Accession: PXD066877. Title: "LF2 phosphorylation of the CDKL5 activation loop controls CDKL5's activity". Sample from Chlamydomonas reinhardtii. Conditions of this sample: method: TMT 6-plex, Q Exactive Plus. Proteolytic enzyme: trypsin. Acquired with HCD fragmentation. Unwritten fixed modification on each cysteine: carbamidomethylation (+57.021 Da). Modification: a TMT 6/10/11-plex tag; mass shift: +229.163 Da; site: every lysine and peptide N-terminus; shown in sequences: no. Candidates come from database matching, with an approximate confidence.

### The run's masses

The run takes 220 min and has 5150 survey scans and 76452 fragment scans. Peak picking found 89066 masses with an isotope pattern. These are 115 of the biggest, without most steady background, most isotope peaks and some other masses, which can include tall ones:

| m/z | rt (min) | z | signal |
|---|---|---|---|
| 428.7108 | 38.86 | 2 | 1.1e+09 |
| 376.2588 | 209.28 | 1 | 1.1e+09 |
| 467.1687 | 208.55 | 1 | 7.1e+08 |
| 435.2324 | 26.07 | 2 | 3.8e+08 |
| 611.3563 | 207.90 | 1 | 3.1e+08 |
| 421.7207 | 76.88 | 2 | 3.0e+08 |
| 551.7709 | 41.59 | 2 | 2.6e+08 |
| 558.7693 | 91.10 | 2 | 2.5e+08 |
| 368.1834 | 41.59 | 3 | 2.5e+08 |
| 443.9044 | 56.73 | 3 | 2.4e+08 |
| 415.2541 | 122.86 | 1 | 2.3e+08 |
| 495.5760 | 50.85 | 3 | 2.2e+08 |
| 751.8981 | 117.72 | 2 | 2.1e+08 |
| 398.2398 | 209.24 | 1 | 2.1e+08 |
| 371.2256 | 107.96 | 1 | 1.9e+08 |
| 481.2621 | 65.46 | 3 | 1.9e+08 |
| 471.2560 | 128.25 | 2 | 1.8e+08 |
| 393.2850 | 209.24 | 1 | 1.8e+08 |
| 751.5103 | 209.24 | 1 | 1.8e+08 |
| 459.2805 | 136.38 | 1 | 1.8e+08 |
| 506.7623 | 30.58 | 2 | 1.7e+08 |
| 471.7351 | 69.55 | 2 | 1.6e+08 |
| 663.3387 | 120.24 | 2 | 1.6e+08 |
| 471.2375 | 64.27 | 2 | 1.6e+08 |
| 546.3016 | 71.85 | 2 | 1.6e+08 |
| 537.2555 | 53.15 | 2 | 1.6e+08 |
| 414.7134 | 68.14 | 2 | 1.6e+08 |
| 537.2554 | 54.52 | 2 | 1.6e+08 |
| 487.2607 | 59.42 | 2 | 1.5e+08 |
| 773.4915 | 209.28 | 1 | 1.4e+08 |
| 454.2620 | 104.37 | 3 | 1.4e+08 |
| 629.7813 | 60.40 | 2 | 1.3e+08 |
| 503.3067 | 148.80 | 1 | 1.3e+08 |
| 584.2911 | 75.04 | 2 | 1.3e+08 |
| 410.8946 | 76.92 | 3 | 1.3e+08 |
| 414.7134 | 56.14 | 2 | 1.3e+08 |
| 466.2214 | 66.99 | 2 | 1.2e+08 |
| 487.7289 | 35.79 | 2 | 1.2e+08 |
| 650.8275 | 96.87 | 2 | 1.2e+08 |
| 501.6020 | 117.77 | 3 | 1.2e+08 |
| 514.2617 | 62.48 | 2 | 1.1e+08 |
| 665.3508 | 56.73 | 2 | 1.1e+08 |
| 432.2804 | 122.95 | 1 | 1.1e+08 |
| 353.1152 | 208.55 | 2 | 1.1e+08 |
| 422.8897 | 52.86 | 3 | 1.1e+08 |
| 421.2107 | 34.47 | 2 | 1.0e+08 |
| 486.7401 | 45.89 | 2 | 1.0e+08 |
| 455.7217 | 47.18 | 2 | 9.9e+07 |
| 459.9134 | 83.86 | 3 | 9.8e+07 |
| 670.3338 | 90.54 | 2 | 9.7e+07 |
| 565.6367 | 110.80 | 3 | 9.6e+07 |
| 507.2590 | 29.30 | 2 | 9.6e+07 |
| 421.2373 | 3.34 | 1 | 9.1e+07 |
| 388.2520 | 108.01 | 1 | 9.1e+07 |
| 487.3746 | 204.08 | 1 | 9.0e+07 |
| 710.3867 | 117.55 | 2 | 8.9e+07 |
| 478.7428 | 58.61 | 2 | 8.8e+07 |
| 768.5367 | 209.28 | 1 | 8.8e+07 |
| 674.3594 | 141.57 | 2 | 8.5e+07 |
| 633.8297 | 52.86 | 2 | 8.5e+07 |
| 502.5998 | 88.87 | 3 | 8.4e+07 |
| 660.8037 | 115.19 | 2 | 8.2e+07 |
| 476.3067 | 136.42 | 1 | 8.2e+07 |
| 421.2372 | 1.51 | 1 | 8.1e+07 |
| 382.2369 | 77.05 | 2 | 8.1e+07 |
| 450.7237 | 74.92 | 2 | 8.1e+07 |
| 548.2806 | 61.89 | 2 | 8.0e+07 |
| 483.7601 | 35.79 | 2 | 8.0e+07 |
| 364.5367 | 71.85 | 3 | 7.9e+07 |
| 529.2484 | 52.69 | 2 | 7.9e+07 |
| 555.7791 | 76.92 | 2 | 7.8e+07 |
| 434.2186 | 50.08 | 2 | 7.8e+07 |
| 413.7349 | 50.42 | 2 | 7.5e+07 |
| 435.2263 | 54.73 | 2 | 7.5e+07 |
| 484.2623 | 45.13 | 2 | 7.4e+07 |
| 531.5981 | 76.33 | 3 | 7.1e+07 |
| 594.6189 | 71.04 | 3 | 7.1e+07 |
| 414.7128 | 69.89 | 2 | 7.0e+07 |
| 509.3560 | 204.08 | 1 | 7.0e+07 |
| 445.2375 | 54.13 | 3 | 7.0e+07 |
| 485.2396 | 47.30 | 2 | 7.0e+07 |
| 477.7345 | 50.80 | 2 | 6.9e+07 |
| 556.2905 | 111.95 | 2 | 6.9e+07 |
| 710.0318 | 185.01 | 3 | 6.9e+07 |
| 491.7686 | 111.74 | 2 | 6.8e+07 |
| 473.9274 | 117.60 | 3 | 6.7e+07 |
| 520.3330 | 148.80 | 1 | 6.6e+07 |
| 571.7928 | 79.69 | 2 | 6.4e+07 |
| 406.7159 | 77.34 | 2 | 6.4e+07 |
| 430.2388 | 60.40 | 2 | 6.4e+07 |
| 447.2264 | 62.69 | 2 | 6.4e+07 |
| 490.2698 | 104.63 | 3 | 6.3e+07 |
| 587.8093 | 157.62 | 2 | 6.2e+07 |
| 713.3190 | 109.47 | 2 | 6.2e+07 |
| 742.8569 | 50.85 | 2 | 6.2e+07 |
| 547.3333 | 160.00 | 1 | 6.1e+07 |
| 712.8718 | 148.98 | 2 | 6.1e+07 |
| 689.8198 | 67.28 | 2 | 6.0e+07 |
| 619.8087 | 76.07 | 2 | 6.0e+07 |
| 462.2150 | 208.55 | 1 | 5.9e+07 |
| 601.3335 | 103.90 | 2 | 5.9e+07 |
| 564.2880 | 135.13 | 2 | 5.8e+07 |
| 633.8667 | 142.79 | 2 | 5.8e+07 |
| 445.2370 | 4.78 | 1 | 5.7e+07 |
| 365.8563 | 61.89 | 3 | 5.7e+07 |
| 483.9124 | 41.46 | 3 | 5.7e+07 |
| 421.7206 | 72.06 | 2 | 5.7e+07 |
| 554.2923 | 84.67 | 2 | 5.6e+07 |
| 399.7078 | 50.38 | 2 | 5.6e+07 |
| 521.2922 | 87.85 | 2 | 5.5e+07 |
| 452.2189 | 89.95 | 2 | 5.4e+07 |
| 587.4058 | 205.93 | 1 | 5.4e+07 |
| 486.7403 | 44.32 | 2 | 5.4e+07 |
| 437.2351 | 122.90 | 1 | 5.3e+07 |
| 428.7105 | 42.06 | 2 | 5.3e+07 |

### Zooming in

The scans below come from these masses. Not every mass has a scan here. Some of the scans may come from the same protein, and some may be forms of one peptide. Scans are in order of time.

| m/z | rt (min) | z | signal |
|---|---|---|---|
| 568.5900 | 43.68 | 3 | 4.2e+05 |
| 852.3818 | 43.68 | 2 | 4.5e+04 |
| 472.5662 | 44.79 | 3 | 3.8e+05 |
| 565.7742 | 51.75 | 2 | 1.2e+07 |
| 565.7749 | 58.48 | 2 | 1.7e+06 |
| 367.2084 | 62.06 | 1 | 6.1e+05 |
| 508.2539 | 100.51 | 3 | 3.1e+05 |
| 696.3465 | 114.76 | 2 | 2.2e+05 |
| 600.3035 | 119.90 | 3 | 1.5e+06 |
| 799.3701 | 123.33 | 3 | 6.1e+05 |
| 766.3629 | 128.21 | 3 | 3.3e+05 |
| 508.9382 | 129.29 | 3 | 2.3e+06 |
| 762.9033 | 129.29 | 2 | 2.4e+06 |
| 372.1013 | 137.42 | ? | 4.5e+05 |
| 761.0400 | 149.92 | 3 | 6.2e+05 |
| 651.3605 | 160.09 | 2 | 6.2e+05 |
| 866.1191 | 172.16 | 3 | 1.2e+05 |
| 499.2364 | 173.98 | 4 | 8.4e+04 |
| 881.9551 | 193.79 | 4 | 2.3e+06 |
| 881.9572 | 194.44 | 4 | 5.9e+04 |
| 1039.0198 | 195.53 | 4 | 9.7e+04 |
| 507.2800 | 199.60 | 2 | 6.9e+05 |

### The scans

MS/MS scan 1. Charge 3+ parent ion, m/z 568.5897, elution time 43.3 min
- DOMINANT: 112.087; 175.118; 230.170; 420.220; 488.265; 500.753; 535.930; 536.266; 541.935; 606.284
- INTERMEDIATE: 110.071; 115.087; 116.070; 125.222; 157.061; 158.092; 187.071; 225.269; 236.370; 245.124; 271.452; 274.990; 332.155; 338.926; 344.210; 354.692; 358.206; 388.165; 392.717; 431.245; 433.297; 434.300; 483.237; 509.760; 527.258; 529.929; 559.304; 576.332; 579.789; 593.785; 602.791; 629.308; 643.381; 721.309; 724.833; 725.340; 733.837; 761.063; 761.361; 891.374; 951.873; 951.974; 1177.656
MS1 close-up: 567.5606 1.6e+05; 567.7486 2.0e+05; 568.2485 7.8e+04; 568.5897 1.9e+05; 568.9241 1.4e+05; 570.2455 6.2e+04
First choice: NSGARS[Phospho]TDGEASSR - high or NSGARST[Phospho]DGEASSR - very low
Localization is not certain.
Protein: Kinesin-like protein (CHLRE_03g145107v5, A0A2K3DV85)
Assigned peaks for the first candidate: imm(R-NH3) (112.087) | y(1)-NH3 (158.092) | y(1) (175.118) | GE internal (187.071) | cleaved tag (230.170) | y(2)-NH3 (245.124) | y(3)-NH3 (332.155) | b(1) (344.210) | b(5)^2 (358.206) | b(6)-H3PO4^2 (392.717) | y(4) (420.220) | b(2) (431.245) | b(3) (488.265) | b(8)-H3PO4^2 (500.753) | parent-H3PO4^3 (535.930) | parent-H3PO4^3 iso1 (536.266) | b(4) (559.304) | b(10)-H3PO4^2 (593.785) | y(6) (606.284) | b(11)-H3PO4^2 (629.308) | y(7) (721.309) | y(9)-H3PO4 (891.374)

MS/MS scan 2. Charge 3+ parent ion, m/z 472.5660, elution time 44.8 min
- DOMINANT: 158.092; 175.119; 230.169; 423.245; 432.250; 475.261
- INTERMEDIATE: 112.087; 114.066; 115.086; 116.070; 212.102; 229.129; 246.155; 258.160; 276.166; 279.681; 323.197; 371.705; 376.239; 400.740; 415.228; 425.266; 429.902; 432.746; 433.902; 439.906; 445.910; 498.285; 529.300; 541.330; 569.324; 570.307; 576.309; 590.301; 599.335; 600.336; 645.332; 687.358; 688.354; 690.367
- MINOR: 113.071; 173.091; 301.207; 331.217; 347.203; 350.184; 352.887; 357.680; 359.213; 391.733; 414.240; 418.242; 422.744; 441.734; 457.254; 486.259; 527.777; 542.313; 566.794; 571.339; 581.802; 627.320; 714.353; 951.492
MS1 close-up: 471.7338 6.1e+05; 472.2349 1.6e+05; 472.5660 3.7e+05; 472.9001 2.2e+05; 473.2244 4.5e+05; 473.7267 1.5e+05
First choice: ERASS[Phospho]TGATAR - moderate or ERAS[Phospho]STGATAR - very low
Localization is not certain.
Protein: Uncharacterized protein (CHLRE_01g025600v5, A0A2K3E6D0)
Assigned peaks for the first candidate: imm(R-NH3) (112.087) | y(1)-NH3 (158.092) | y(1) (175.119) | y(2)-NH3 (229.129) | cleaved tag (230.169) | y(2) (246.155) | b(2)^2 (258.160) | a(1) (331.217) | y(3) (347.203) | b(1) (359.213) | b(5)-H3PO4^2 (371.705) | y(4) (418.242) | parent-H3PO4^3 (439.906) | y(5)-H2O (457.254) | y(5) (475.261) | b(8)-H3PO4^2 (486.259) | b(2)-NH3 (498.285) | b(3)-NH3 (569.324) | y(6) (576.309) | y(7)-H3PO4 (645.332)

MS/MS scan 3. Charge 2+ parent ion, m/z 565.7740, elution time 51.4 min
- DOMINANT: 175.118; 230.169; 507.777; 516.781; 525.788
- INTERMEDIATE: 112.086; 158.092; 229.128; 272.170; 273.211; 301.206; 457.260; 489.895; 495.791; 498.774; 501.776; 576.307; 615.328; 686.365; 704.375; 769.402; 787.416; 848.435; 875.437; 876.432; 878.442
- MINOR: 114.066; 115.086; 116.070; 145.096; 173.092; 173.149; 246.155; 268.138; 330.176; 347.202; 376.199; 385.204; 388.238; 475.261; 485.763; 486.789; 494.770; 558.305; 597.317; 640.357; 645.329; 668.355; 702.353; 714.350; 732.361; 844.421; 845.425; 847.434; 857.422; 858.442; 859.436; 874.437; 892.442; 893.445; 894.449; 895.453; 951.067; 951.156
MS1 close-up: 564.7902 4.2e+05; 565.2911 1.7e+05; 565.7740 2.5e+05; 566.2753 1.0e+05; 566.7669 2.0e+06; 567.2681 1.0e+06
First choice: ASS[Phospho]TGATAR - very high
Protein: Uncharacterized protein (CHLRE_01g025600v5, A0A2K3E6D0)
Assigned peaks: imm(R-NH3) (112.086) | AT-CO internal (145.096) | y(1)-NH3 (158.092) | AT internal (173.092) | y(1) (175.118) | y(2)-NH3 (229.128) | cleaved tag (230.169) | y(2) (246.155) | a(1) (273.211) | b(1) (301.206) | y(3)-NH3 (330.176) | y(3) (347.202) | b(2) (388.238) | b(3)-H3PO4 (457.260) | y(5) (475.261) | parent-H3PO4^2 (516.781) | b(4)-H3PO4 (558.305) | y(6) (576.307) | b(5)-H3PO4 (615.328) | y(7)-H3PO4 (645.329) | b(6)-H3PO4 (686.365) | y(8)-H3PO4 (732.361) | b(7)-H3PO4 (787.416) | b(8)-H3PO4 (858.442)

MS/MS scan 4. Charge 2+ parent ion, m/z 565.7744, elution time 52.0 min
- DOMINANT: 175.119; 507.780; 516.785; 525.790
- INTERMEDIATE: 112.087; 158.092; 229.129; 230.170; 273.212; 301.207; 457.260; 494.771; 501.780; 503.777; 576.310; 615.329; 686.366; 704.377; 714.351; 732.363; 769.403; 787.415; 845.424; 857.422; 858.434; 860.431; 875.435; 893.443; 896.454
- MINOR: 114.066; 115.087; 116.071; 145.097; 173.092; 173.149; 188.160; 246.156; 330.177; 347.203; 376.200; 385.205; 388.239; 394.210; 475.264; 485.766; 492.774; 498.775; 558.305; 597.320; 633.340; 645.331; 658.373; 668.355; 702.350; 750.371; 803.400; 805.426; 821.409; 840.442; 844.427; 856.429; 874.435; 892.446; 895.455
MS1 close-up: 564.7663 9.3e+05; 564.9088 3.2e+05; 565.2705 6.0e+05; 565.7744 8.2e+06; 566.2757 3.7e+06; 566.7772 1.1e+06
Same precursor as scan 3. The peaks in common include that scan's b(1), b(2), y(1), y(2), y(3), y(5) and y(6).
First choice: ASS[Phospho]TGATAR - very high
Protein: Uncharacterized protein (CHLRE_01g025600v5, A0A2K3E6D0)
Assigned peaks: imm(R-NH3) (112.087) | AT-CO internal (145.097) | y(1)-NH3 (158.092) | AT internal (173.092) | y(1) (175.119) | y(2)-NH3 (229.129) | cleaved tag (230.170) | y(2) (246.156) | a(1) (273.212) | b(1) (301.207) | y(3)-NH3 (330.177) | y(3) (347.203) | b(2) (388.239) | b(3)-H3PO4 (457.260) | y(5) (475.264) | parent-H3PO4^2 (516.785) | b(4)-H3PO4 (558.305) | y(6) (576.310) | b(5)-H3PO4 (615.329) | y(7)-H3PO4 (645.331) | b(6)-H3PO4 (686.366) | y(8)-H3PO4 (732.363) | b(7)-H3PO4 (787.415)

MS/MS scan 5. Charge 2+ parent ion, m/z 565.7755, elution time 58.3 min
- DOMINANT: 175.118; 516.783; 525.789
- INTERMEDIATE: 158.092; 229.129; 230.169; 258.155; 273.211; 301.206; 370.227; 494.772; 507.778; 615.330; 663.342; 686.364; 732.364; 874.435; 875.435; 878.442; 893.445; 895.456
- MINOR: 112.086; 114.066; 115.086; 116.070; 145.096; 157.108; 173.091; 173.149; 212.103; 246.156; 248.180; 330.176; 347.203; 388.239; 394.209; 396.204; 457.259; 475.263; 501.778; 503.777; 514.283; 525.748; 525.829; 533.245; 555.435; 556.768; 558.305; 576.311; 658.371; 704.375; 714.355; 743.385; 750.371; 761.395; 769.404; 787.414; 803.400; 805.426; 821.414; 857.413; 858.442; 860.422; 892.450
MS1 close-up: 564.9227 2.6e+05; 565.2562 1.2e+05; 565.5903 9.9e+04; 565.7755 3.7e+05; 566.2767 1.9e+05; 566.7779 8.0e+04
Same precursor as scan 4, but 6 min later. A modification may sit on another residue here, which would move the fragments between the two sites. Shared peaks include scan 4's b(1), y(1), y(2), y(3), y(5) and y(6).
First choice: AS[Phospho]STGATAR - high or ASS[Phospho]TGATAR - very low
Localization is not certain.
Protein: Uncharacterized protein (CHLRE_01g025600v5, A0A2K3E6D0)
Assigned peaks for the first candidate: imm(R-NH3) (112.086) | AT-CO internal (145.096) | y(1)-H2O (157.108) | y(1)-NH3 (158.092) | AT internal (173.091) | y(1) (175.118) | y(2)-NH3 (229.129) | cleaved tag (230.169) | y(2) (246.156) | a(1) (273.211) | b(1) (301.206) | y(3)-NH3 (330.176) | y(3) (347.203) | b(2)-H3PO4 (370.227) | b(3)-H3PO4 (457.259) | y(5) (475.263) | parent-H3PO4^2 (516.783) | parent-H2O^2 (556.768) | b(4)-H3PO4 (558.305) | y(6) (576.311) | b(5)-H3PO4 (615.330) | y(7) (663.342) | b(6)-H3PO4 (686.364) | y(8)-H3PO4 (732.364) | b(7)-H3PO4 (787.414) | b(8)-H3PO4 (858.442)

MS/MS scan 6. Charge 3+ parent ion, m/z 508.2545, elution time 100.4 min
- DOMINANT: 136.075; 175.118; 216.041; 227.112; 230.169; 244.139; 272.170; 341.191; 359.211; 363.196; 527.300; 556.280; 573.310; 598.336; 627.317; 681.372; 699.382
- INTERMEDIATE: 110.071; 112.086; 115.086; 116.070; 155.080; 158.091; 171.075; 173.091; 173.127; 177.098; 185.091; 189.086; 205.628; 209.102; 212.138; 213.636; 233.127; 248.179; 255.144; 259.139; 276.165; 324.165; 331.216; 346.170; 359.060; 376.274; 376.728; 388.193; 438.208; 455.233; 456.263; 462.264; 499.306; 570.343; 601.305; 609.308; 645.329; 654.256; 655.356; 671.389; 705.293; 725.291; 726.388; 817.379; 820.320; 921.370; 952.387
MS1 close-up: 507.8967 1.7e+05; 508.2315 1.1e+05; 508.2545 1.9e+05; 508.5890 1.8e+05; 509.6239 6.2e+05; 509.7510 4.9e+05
First choice: EPAATVATNS[Phospho]PR - very high
Protein: TmcB/TmcC TPR repeats domain-containing protein (CHLRE_01g004124v5, A0A2K3E4X8)
Assigned peaks: imm(R-NH3) (112.086) | AT-H2O internal (155.080) | y(1)-NH3 (158.091) | AT internal (173.091) | y(1) (175.118) | cleaved tag (230.169) | y(2)-NH3 (255.144) | y(2) (272.170) | a(1) (331.216) | y(3)-H3PO4 (341.191) | b(1) (359.211) | y(4)-H3PO4 (455.233) | b(2) (456.263) | a(3) (499.306) | b(3) (527.300) | y(5)-H3PO4 (556.280) | a(4) (570.343) | b(4) (598.336) | y(6)-H3PO4 (627.317) | y(5) (654.256) | a(5) (671.389) | b(5)-H2O (681.372) | b(5) (699.382) | y(6) (725.291) | y(7)-H3PO4 (726.388)

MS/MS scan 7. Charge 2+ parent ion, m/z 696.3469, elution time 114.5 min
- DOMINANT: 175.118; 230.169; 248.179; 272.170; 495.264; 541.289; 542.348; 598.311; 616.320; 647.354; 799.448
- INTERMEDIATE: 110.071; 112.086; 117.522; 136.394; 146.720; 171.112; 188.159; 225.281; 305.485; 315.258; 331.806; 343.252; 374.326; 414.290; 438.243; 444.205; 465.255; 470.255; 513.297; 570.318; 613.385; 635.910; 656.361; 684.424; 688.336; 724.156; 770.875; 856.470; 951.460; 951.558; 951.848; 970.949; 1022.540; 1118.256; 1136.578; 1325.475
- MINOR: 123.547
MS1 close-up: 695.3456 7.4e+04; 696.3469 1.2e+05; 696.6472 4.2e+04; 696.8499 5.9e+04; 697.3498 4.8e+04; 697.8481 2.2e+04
First choice: LAQAADGPS[Phospho]PR - very high
Protein: Kinesin-like protein (CHLRE_03g145107v5, A0A2K3DV85)
Assigned peaks: imm(R-NH3) (112.086) | y(1) (175.118) | cleaved tag (230.169) | y(2) (272.170) | a(1) (315.258) | b(1) (343.252) | b(2) (414.290) | y(4)-H3PO4 (438.243) | y(5)-H3PO4 (495.264) | b(3) (542.348) | b(4) (613.385) | parent-H3PO4^2 (647.354) | b(5) (684.424) | b(6) (799.448) | b(7) (856.470) | y(10)-H3PO4 (951.460) | b(9)-H3PO4 (1022.540)

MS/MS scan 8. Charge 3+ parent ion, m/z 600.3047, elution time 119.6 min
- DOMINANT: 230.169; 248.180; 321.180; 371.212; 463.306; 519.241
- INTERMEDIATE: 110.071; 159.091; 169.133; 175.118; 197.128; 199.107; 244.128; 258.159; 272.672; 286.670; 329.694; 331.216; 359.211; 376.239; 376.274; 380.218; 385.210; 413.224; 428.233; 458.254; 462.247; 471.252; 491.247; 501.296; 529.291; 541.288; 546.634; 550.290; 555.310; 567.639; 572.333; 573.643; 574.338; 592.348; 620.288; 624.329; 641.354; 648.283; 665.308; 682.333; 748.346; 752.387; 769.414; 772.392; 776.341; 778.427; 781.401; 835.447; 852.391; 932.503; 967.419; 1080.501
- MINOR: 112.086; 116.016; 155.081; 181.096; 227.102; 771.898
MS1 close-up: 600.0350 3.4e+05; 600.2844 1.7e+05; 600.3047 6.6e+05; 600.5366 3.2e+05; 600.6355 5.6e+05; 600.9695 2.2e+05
First choice: ERGS[Phospho]QPGWESK - high
Protein: Ribonucleoside-diphosphate reductase (CHLRE_12g492950v5, A8JDR3)
Assigned peaks: imm(R-NH3) (112.086) | imm(W) (159.091) | cleaved tag (230.169) | b(2)^2 (258.159) | b(3)^2 (286.670) | b(4)-H3PO4^2 (321.180) | a(1) (331.216) | b(1) (359.211) | y(1) (376.274) | b(5)-H3PO4^2 (385.210) | b(7)-H3PO4^2 (462.247) | y(2) (463.306) | b(3)-NH3 (555.310) | parent-H3PO4^3 (567.639) | b(3) (572.333) | y(3)-H2O (574.338) | y(3) (592.348) | b(4)-H3PO4 (641.354) | b(5)-H3PO4 (769.414) | y(4) (778.427) | y(5) (835.447) | y(6) (932.503)

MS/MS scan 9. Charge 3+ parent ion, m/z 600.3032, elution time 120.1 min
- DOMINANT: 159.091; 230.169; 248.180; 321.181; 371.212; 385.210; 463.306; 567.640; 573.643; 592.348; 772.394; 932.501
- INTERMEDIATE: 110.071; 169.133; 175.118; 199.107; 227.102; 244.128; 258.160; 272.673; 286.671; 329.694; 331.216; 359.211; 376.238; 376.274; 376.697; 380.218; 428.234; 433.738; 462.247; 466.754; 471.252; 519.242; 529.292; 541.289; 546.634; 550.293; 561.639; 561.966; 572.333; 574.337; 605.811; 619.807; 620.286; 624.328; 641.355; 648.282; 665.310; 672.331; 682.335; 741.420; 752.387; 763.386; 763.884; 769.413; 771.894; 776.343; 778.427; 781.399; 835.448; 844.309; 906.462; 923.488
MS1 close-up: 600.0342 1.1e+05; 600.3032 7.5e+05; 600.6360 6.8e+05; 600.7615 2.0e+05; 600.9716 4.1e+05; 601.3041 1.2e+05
The same precursor as scan 8. Shared peaks include scan 8's b(3), b(3)^2, y(1), y(2), y(3), y(4), y(5) and y(6).
First choice: ERGS[Phospho]QPGWESK - very high
Protein: Ribonucleoside-diphosphate reductase (CHLRE_12g492950v5, A8JDR3)
Assigned peaks: imm(W) (159.091) | cleaved tag (230.169) | b(2)^2 (258.160) | b(3)^2 (286.671) | b(4)-H3PO4^2 (321.181) | a(1) (331.216) | b(1) (359.211) | y(1) (376.274) | b(5)-H3PO4^2 (385.210) | b(6)-H3PO4^2 (433.738) | b(7)-H3PO4^2 (462.247) | y(2) (463.306) | y(6)^2 (466.754) | parent-H3PO4^3 (567.640) | b(3) (572.333) | y(3)-H2O (574.337) | y(3) (592.348) | b(9)-H3PO4^2 (619.807) | b(4)-H3PO4 (641.355) | b(5)-H3PO4 (769.413) | y(4) (778.427) | y(5) (835.448) | b(7)-H3PO4 (923.488) | y(6) (932.501)

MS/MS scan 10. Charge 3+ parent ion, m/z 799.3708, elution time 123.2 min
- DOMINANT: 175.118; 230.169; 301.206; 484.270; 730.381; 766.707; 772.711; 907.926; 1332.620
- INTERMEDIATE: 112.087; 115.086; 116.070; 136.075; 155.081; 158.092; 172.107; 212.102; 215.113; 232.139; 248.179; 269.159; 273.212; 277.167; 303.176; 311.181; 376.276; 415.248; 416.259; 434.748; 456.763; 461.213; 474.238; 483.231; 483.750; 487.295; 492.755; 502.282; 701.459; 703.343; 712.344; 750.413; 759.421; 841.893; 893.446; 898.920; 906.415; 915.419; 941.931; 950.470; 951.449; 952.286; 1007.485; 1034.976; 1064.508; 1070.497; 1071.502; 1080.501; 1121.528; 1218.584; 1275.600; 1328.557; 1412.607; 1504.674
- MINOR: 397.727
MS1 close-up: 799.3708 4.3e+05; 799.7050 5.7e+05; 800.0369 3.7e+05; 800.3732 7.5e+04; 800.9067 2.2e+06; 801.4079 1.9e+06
First choice: ANS[Phospho]PGRGDGGPGGGGYGGEALAGR - very high
Protein: Uncharacterized protein (CHLRE_01g025600v5, A0A2K3E6D0)
Assigned peaks: imm(R-NH3) (112.087) | imm(Y) (136.075) | PG internal (155.081) | y(1)-NH3 (158.092) | y(1) (175.118) | GGP internal (212.102) | y(2)-NH3 (215.113) | cleaved tag (230.169) | y(2) (232.139) | a(1) (273.212) | b(1) (301.206) | y(3) (303.176) | PGR internal (311.181) | b(6)-H3PO4^2 (397.727) | b(2) (415.248) | y(4) (416.259) | PGRGD internal (483.231) | b(8)-H3PO4^2 (483.750) | b(3)-H3PO4 (484.270) | y(5) (487.295) | b(15)-H3PO4^2 (703.343) | y(8) (730.381) | parent-H3PO4^3 (766.707) | b(18)-H3PO4^2 (841.893) | y(9) (893.446) | y(21)-H2O^2 (898.920) | b(19)-H3PO4^2 (906.415) | y(21)^2 (907.926) | b(20)-H3PO4^2 (941.931) | y(10) (950.470) | y(11) (1007.485) | y(12) (1064.508) | y(13) (1121.528) | y(14) (1218.584) | y(15) (1275.600) | y(16) (1332.620) | y(18) (1504.674)

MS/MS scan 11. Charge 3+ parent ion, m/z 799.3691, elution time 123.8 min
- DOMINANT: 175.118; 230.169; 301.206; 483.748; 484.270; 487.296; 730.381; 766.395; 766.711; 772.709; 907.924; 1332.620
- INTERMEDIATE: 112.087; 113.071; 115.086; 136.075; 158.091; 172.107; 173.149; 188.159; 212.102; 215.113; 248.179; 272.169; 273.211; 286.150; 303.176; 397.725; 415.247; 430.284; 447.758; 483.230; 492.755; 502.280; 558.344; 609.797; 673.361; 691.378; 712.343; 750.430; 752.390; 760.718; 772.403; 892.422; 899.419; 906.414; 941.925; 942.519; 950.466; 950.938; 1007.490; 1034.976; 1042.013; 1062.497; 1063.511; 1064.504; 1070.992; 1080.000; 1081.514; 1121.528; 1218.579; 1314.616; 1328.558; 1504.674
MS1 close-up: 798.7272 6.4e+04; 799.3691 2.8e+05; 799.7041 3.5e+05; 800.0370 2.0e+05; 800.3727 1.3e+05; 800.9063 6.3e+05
The same precursor as scan 10. Recurring here: scan 10's y(10), y(11), y(12), y(13), y(14), y(16), y(18) and y(21)^2.
First choice: ANS[Phospho]PGRGDGGPGGGGYGGEALAGR - very high
Protein: Uncharacterized protein (CHLRE_01g025600v5, A0A2K3E6D0)
Assigned peaks: imm(R-NH3) (112.087) | imm(Y) (136.075) | y(1)-NH3 (158.091) | y(1) (175.118) | GGP internal (212.102) | y(2)-NH3 (215.113) | cleaved tag (230.169) | a(1) (273.211) | y(3)-NH3 (286.150) | b(1) (301.206) | y(3) (303.176) | b(6)-H3PO4^2 (397.725) | b(2) (415.247) | PGRGD internal (483.230) | b(8)-H3PO4^2 (483.748) | b(3)-H3PO4 (484.270) | y(5) (487.296) | y(14)^2 (609.797) | y(7) (673.361) | y(8) (730.381) | parent-H3PO4^3 (766.711) | b(6) (892.422) | y(21)-NH3^2 (899.419) | b(19)-H3PO4^2 (906.414) | y(21)^2 (907.924) | b(20)-H3PO4^2 (941.925) | y(10) (950.466) | y(11) (1007.490) | b(23)-H3PO4^2 (1062.497) | y(12) (1064.504) | y(13) (1121.528) | y(14) (1218.579) | y(16)-H2O (1314.616) | y(16) (1332.620) | y(18) (1504.674)

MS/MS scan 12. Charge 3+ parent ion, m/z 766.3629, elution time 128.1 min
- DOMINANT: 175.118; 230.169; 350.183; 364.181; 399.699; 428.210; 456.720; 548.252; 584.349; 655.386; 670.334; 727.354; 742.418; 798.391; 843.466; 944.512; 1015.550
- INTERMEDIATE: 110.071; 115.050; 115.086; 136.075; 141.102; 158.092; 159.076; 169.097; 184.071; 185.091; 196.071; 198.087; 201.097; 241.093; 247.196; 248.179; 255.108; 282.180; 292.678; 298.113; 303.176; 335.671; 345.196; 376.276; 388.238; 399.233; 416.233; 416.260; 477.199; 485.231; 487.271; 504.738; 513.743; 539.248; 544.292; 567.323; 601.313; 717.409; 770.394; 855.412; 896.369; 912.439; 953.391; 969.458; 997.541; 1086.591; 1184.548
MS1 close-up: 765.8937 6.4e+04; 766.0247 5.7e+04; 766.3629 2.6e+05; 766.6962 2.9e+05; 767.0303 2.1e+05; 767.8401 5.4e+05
First choice: DAAGGS[Phospho]GAGGGGSAATTSAPALGAR - very high
Protein: Flagellar associated protein (CHLRE_05g245701v5, A0A2K3DS96)
Assigned peaks: GG internal (115.050) | AP-CO internal (141.102) | y(1)-NH3 (158.092) | SA internal (159.076) | AP internal (169.097) | y(1) (175.118) | cleaved tag (230.169) | PAL internal (282.180) | y(6)^2 (292.678) | y(3) (303.176) | b(1) (345.196) | a(2) (388.238) | y(4)-NH3 (399.233) | b(2) (416.233) | y(4) (416.260) | b(3) (487.271) | b(4) (544.292) | y(6)-NH3 (567.323) | y(6) (584.349) | b(5) (601.313) | y(7) (655.386) | b(6)-H3PO4 (670.334) | b(7)-H3PO4 (727.354) | y(8) (742.418) | b(8)-H3PO4 (798.391) | y(9) (843.466) | b(9)-H3PO4 (855.412) | b(8) (896.369) | b(10)-H3PO4 (912.439) | y(10) (944.512) | b(9) (953.391) | b(11)-H3PO4 (969.458) | y(11)-H2O (997.541) | y(11) (1015.550) | y(12) (1086.591) | b(14)-H3PO4 (1184.548)

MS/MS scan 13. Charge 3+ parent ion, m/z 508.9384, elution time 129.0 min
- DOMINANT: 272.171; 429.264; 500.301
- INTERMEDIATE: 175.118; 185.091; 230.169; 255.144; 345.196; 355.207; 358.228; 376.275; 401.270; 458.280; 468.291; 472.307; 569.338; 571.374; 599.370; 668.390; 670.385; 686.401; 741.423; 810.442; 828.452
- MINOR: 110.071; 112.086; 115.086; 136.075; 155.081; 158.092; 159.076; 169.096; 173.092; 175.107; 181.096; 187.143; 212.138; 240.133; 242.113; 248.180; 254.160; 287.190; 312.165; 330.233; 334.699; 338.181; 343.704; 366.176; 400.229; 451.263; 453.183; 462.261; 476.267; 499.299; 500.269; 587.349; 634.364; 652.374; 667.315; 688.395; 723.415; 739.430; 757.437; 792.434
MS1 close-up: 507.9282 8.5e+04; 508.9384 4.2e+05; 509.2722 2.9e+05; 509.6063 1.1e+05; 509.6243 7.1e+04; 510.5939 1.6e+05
First choice: GAAAVSATTIT[Phospho]PR - very high
Protein: Flagellar associated protein (CHLRE_05g245701v5, A0A2K3DS96)
Assigned peaks: imm(R-NH3) (112.086) | AT-H2O internal (155.081) | y(1)-NH3 (158.092) | SA internal (159.076) | AT internal (173.092) | y(1) (175.118) | cleaved tag (230.169) | y(2)-H2O (254.160) | y(2)-NH3 (255.144) | y(2) (272.171) | b(1) (287.190) | a(2) (330.233) | y(3)-H3PO4 (355.207) | b(2) (358.228) | a(3) (401.270) | b(3) (429.264) | y(3) (453.183) | y(4)-H3PO4 (468.291) | a(4) (472.307) | b(4) (500.301) | y(5)-H3PO4 (569.338) | a(5) (571.374) | b(5) (599.370) | y(5) (667.315) | b(6)-H2O (668.390) | y(6)-H3PO4 (670.385) | b(6) (686.401) | b(7)-H2O (739.430) | y(7)-H3PO4 (741.423) | b(7) (757.437) | y(8)-H3PO4 (828.452)

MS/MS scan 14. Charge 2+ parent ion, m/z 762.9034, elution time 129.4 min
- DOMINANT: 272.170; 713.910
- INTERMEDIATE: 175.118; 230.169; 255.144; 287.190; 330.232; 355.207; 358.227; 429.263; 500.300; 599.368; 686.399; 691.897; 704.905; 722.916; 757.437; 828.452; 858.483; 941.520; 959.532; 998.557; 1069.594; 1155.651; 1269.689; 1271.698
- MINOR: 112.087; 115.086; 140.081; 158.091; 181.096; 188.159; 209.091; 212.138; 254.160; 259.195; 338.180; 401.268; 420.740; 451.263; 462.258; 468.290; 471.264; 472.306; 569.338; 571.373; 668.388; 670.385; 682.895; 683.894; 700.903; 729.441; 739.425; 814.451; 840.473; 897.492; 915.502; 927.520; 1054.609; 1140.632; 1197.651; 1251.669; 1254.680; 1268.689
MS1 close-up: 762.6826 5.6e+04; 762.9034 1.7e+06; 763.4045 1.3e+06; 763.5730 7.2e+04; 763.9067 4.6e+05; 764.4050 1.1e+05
The same neutral mass as scan 13, at another charge and at about the same time. Shared peaks include scan 13's b(2), b(3), b(4), b(5), b(6), b(7), y(1) and y(2).
First choice: GAAAVSATTIT[Phospho]PR - very high
Protein: Flagellar associated protein (CHLRE_05g245701v5, A0A2K3DS96)
Assigned peaks: imm(R-NH3) (112.087) | y(1)-NH3 (158.091) | y(1) (175.118) | cleaved tag (230.169) | y(2)-H2O (254.160) | y(2)-NH3 (255.144) | a(1) (259.195) | y(2) (272.170) | b(1) (287.190) | a(2) (330.232) | y(3)-H3PO4 (355.207) | b(2) (358.227) | a(3) (401.268) | b(3) (429.263) | y(4)-H3PO4 (468.290) | a(4) (472.306) | b(4) (500.300) | y(5)-H3PO4 (569.338) | a(5) (571.373) | b(5) (599.368) | b(6)-H2O (668.388) | y(6)-H3PO4 (670.385) | b(6) (686.399) | parent-H3PO4^2 (713.910) | a(7) (729.441) | b(7)-H2O (739.425) | b(7) (757.437) | y(8)-H3PO4 (828.452) | b(8)-H2O (840.473) | b(8) (858.483) | y(9)-H3PO4 (927.520) | b(9)-H2O (941.520) | b(9) (959.532) | y(10)-H3PO4 (998.557) | b(10)-H2O (1054.609) | y(11)-H3PO4 (1069.594) | y(12)-H3PO4 (1140.632) | b(11)-H3PO4 (1155.651)

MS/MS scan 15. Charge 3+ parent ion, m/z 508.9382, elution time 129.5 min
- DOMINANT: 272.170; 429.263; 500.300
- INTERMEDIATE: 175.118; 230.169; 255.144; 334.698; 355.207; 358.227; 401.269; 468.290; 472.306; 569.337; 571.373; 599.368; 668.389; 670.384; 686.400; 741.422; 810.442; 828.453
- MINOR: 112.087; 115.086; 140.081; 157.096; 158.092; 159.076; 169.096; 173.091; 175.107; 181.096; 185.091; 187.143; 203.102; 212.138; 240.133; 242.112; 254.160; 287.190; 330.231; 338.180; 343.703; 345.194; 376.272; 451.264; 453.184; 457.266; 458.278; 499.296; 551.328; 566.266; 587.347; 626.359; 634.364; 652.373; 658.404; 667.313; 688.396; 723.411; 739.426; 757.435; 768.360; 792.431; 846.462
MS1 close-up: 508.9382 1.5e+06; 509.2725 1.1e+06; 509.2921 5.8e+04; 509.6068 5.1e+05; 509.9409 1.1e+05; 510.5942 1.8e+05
Same neutral mass as scan 14, in a different charge state and at about the same time. Recurring here: scan 14's b(2), b(3), b(4), b(5), b(6), b(7), y(1) and y(2).
First choice: GAAAVSATTIT[Phospho]PR - very high
Protein: Flagellar associated protein (CHLRE_05g245701v5, A0A2K3DS96)
Assigned peaks: imm(R-NH3) (112.087) | y(1)-NH3 (158.092) | SA internal (159.076) | AT internal (173.091) | TT-CO internal (175.107) | y(1) (175.118) | TT-H2O internal (185.091) | TT internal (203.102) | cleaved tag (230.169) | y(2)-H2O (254.160) | y(2)-NH3 (255.144) | y(2) (272.170) | b(1) (287.190) | a(2) (330.231) | y(3)-H3PO4 (355.207) | b(2) (358.227) | a(3) (401.269) | b(3) (429.263) | y(3) (453.184) | y(4)-H3PO4 (468.290) | a(4) (472.306) | b(4) (500.300) | y(4) (566.266) | y(5)-H3PO4 (569.337) | a(5) (571.373) | b(5) (599.368) | a(6) (658.404) | y(5) (667.313) | b(6)-H2O (668.389) | y(6)-H3PO4 (670.384) | b(6) (686.400) | b(7)-H2O (739.426) | y(7)-H3PO4 (741.422) | b(7) (757.435) | y(6) (768.360) | y(8)-H3PO4 (828.453)

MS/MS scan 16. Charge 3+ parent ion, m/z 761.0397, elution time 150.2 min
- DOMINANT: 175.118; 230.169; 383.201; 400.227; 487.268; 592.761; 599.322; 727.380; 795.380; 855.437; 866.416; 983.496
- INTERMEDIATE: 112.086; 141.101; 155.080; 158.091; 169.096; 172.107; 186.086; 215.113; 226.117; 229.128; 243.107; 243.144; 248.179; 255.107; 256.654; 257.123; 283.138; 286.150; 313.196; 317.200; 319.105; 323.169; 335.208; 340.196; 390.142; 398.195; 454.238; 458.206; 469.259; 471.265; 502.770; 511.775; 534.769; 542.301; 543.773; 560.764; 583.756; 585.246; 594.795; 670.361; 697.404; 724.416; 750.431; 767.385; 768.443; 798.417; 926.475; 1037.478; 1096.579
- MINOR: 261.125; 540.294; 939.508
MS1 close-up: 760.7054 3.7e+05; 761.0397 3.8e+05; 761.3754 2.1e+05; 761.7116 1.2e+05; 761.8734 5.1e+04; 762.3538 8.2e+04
First choice: none found

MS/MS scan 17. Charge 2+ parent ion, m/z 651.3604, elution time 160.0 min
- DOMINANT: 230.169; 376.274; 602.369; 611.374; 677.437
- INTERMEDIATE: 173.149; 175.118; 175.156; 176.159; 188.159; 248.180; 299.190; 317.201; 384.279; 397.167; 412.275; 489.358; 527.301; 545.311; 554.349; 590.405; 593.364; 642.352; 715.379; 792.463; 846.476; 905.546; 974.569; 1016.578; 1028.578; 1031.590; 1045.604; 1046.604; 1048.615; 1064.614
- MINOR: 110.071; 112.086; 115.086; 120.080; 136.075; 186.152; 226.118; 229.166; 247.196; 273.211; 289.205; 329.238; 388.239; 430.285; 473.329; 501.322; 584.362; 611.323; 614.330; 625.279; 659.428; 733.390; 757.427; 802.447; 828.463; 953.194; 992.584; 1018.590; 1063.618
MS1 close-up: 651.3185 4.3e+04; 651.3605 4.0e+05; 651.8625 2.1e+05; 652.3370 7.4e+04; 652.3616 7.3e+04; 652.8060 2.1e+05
First choice: S[Phospho]LDTSIK - low or S[Phospho]LDTISK - very low
The peaks leave doubt about the order of one residue pair.
Assigned peaks for the first candidate: cleaved tag (230.169) | y(1) (376.274) | b(1) (397.167) | b(2)-H3PO4 (412.275) | y(2) (489.358) | b(3)-H3PO4 (527.301) | parent-H3PO4^2 (602.369) | b(3) (625.279) | parent-H2O^2 (642.352) | y(4)-H2O (659.428) | y(4) (677.437) | b(5)-H3PO4 (715.379) | y(5) (792.463) | b(6)-H3PO4 (828.463) | y(6) (905.546)

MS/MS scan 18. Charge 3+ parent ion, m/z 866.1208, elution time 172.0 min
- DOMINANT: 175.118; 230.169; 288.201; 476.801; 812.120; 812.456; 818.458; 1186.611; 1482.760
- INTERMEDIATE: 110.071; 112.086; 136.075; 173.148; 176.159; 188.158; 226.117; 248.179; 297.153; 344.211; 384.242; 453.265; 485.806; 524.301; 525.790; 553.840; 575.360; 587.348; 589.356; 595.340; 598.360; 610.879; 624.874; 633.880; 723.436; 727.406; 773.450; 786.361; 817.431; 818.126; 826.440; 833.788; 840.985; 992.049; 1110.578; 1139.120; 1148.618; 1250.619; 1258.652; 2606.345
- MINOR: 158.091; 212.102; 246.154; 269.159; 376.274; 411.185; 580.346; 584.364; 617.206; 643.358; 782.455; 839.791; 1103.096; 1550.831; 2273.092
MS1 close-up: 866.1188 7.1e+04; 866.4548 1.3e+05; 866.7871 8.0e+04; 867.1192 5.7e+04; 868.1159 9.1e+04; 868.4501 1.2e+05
First choice: no peptide assigned

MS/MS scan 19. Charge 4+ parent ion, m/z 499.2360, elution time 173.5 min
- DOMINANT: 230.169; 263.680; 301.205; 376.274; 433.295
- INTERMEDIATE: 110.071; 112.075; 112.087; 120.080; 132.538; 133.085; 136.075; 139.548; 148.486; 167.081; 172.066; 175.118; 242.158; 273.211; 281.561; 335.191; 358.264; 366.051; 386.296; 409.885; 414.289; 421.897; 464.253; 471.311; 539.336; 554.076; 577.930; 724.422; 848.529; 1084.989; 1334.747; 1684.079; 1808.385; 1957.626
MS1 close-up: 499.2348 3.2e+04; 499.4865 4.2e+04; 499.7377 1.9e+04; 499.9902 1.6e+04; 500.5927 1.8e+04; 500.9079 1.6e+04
First choice: none found

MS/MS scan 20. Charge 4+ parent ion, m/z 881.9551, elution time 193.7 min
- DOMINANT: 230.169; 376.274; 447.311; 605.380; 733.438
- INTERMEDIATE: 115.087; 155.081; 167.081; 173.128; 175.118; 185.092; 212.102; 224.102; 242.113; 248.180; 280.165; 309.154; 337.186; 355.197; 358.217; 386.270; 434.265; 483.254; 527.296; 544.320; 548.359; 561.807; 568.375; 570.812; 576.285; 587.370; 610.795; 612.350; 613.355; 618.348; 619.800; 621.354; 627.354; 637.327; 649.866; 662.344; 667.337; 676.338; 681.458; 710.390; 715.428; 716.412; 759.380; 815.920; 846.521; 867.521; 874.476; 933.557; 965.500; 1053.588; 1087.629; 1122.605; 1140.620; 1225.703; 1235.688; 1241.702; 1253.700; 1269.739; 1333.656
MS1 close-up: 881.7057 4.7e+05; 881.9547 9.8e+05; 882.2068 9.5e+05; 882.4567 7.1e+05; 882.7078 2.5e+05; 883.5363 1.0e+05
First choice: RLS[Phospho]LGEGESLPSLGGTM[Oxidation]GSAGPGPGSLQGTAK at M+1 - very high
Protein: Uncharacterized protein (CHLRE_01g025600v5, A0A2K3E6D0)
Assigned peaks: GP internal (155.081) | PS-H2O internal (167.081) | PS internal (185.092) | GPG internal (212.102) | PGS-H2O internal (224.102) | cleaved tag (230.169) | PGS internal (242.113) | GPGP internal (309.154) | PSLG internal (355.197) | y(5)-H2O^2 (358.217) | y(1) (376.274) | b(1) (386.270) | b(6)-H3PO4^2 (434.265) | y(2) (447.311) | b(6)^2 (483.254) | b(8)-H3PO4^2 (527.296) | y(9)^2 (544.320) | y(3) (548.359) | b(3)-H3PO4 (568.375) | b(9)-H3PO4^2 (570.812) | b(8)^2 (576.285) | y(4)-H2O (587.370) | y(4) (605.380) | b(9)-H2O^2 (610.795) | y(11)-H2O^2 (612.350) | b(9)^2 (619.800) | y(11)^2 (621.354) | b(10)-H3PO4^2 (627.354) | y(12)^2 (649.866) | b(10)-H2O^2 (667.337) | b(10)^2 (676.338) | b(4)-H3PO4 (681.458) | y(5)-H2O (715.428) | y(5)-NH3 (716.412) | y(5) (733.438) | b(12)-H2O^2 (759.380) | b(13)-H2O^2 (815.920) | y(6) (846.521) | b(6)-H3PO4 (867.521) | y(7) (933.557) | b(6) (965.500) | b(8)-H3PO4 (1053.588) | y(9) (1087.629) | b(9)-H3PO4 (1140.620) | y(11) (1241.702) | b(10)-H3PO4 (1253.700) | b(10)-H2O (1333.656)

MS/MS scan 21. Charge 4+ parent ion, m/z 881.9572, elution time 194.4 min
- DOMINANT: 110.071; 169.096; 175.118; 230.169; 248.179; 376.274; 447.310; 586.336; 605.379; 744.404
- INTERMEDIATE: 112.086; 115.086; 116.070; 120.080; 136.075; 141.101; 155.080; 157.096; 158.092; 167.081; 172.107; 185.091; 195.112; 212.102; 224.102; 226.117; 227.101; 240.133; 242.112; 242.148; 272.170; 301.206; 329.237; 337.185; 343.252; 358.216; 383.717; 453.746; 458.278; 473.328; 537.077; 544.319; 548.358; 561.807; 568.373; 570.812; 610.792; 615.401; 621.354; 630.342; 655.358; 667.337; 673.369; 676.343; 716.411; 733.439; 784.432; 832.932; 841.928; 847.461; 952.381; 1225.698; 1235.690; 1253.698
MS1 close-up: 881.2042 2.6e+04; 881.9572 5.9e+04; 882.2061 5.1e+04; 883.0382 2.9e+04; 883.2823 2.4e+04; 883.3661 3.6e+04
First choice: RLSLGEGES[Phospho]LPSLGGTM[Oxidation]GSAGPGPGSLQGTAK at M+1 - moderate or RLS[Phospho]LGEGESLPSLGGTM[Oxidation]GSAGPGPGSLQGTAK at M+1 - very low
Localization is not certain.
Protein: Uncharacterized protein (CHLRE_01g025600v5, A0A2K3E6D0)
Assigned peaks for the first candidate: imm(R-NH3) (112.086) | GPG internal (212.102) | PGS-H2O internal (224.102) | AGP internal (226.117) | cleaved tag (230.169) | PGS internal (242.112) | y(5)-H2O^2 (358.216) | y(1) (376.274) | y(2) (447.310) | y(7)-H2O^2 (458.278) | y(9)^2 (544.319) | y(3) (548.358) | b(3)-H2O (568.373) | b(9)-H3PO4^2 (570.812) | y(4) (605.379) | b(9)-H2O^2 (610.792) | y(11)^2 (621.354) | b(10)-H2O^2 (667.337) | b(10)^2 (676.343) | y(5)-NH3 (716.411) | y(5) (733.439) | b(10)-H3PO4 (1253.698)

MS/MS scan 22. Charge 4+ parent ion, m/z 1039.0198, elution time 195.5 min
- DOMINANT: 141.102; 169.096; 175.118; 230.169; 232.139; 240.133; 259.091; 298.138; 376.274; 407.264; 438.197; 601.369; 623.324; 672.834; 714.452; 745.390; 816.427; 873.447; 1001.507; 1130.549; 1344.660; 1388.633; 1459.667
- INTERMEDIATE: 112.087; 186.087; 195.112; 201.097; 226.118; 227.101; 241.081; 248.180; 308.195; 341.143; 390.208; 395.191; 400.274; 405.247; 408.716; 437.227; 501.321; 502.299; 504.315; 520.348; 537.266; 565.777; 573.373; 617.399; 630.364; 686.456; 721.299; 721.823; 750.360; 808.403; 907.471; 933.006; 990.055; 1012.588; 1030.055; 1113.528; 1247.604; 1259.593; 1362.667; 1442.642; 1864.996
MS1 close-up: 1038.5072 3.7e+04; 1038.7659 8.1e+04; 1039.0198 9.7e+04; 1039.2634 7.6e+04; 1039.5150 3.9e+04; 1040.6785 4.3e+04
First choice: GITEDAGQEEEAPAAPAEPPPPLVLPPQDVGGAPGPGT[Phospho]GR at M+2 - high
Protein: Uncharacterized protein (CHLRE_01g025600v5, A0A2K3E6D0)
Assigned peaks: imm(R-NH3) (112.087) | AP-CO internal (141.102) | AP internal (169.096) | y(1) (175.118) | GQ internal (186.087) | PP internal (195.112) | PQ internal (226.118) | EP internal (227.101) | cleaved tag (230.169) | y(2) (232.139) | APA internal (240.133) | EE-H2O internal (241.081) | EE internal (259.091) | EAP internal (298.138) | PPL internal (308.195) | PQD internal (341.143) | PAEP internal (395.191) | b(2) (400.274) | PPPL internal (405.247) | PPLV internal (407.264) | PPQD internal (438.197) | b(3) (501.321) | PPPPL internal (502.299) | PPPLV internal (504.315) | PPLVL internal (520.348) | PPQDV internal (537.266) | PPPPLV internal (601.369) | PPPLVL internal (617.399) | y(7)-H3PO4 (623.324) | b(4) (630.364) | y(15)-H3PO4^2 (672.834) | y(7) (721.299) | y(15)^2 (721.823) | b(5) (745.390) | y(10)-H3PO4 (808.403) | b(6) (816.427) | b(7) (873.447) | y(11)-H3PO4 (907.471) | b(8) (1001.507) | b(9)-NH3 (1113.528) | b(9) (1130.549) | y(14)-H3PO4 (1247.604) | b(10) (1259.593) | y(15)-H3PO4 (1344.660) | b(11) (1388.633) | y(15) (1442.642) | b(12) (1459.667)

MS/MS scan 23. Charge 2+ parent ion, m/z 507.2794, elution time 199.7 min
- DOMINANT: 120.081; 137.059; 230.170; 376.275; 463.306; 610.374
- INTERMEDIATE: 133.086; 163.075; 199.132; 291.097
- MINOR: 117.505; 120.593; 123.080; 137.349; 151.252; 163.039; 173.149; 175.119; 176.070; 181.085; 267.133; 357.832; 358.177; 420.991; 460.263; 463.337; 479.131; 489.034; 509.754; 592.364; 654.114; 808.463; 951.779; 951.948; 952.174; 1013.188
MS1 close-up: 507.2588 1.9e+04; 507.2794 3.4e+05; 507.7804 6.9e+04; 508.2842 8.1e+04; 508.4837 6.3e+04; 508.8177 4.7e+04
First choice: no confident match

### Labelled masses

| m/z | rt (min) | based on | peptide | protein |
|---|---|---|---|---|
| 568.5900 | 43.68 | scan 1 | NSGARS[Phospho]TDGEASSR (site uncertain) | Kinesin-like protein (A0A2K3DV85) |
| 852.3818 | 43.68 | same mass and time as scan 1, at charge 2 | NSGARS[Phospho]TDGEASSR (site uncertain) | Kinesin-like protein (A0A2K3DV85) |
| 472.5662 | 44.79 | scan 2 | ERASS[Phospho]TGATAR (site uncertain) | Uncharacterized protein (A0A2K3E6D0) |
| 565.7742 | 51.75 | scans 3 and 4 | ASS[Phospho]TGATAR | Uncharacterized protein (A0A2K3E6D0) |
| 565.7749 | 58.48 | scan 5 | AS[Phospho]STGATAR (site uncertain) | Uncharacterized protein (A0A2K3E6D0) |
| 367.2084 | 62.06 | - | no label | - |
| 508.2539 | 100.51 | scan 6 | EPAATVATNS[Phospho]PR | TmcB/TmcC TPR repeats domain-containing protein (A0A2K3E4X8) |
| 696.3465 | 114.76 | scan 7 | LAQAADGPS[Phospho]PR | Kinesin-like protein (A0A2K3DV85) |
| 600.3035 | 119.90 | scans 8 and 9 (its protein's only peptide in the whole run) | ERGS[Phospho]QPGWESK | Ribonucleoside-diphosphate reductase (A8JDR3) (rests on one peptide) |
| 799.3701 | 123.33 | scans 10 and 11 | ANS[Phospho]PGRGDGGPGGGGYGGEALAGR | Uncharacterized protein (A0A2K3E6D0) |
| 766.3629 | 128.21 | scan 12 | DAAGGS[Phospho]GAGGGGSAATTSAPALGAR | Flagellar associated protein (A0A2K3DS96) |
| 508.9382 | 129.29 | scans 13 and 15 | GAAAVSATTIT[Phospho]PR | Flagellar associated protein (A0A2K3DS96) |
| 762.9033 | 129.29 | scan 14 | GAAAVSATTIT[Phospho]PR | Flagellar associated protein (A0A2K3DS96) |
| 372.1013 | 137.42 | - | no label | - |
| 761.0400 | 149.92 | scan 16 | no label | - |
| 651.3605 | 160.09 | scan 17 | S[Phospho]LDTSIK (only a guess) | - |
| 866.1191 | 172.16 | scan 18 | no label | - |
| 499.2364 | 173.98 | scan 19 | no label | - |
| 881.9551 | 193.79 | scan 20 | RLS[Phospho]LGEGESLPSLGGTM[Oxidation]GSAGPGPGSLQGTAK at M+1 | Uncharacterized protein (A0A2K3E6D0) |
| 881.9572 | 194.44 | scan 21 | RLSLGEGES[Phospho]LPSLGGTM[Oxidation]GSAGPGPGSLQGTAK at M+1 (site uncertain) | Uncharacterized protein (A0A2K3E6D0) |
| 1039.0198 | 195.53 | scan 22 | GITEDAGQEEEAPAAPAEPPPPLVLPPQDVGGAPGPGT[Phospho]GR at M+2 | Uncharacterized protein (A0A2K3E6D0) |
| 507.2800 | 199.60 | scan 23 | no label | - |

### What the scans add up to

- Scans 1 and 7: 2 peptides of Kinesin-like protein (CHLRE_03g145107v5, A0A2K3DV85). These scans cover residues 172-185 and 222-232 of its 918 residues.
- Scans 2, 3, 4, 5, 10, 11, 20, 21 and 22: 5 peptides of Uncharacterized protein (CHLRE_01g025600v5, A0A2K3E6D0). These scans cover residues 28-59, 72-82, 358-397 and 568-591 of its 593 residues.
- Scans 12, 13, 14 and 15: 2 peptides of Flagellar associated protein (CHLRE_05g245701v5, A0A2K3DS96). These scans cover residues 965-977 and 1075-1099 of its 1326 residues.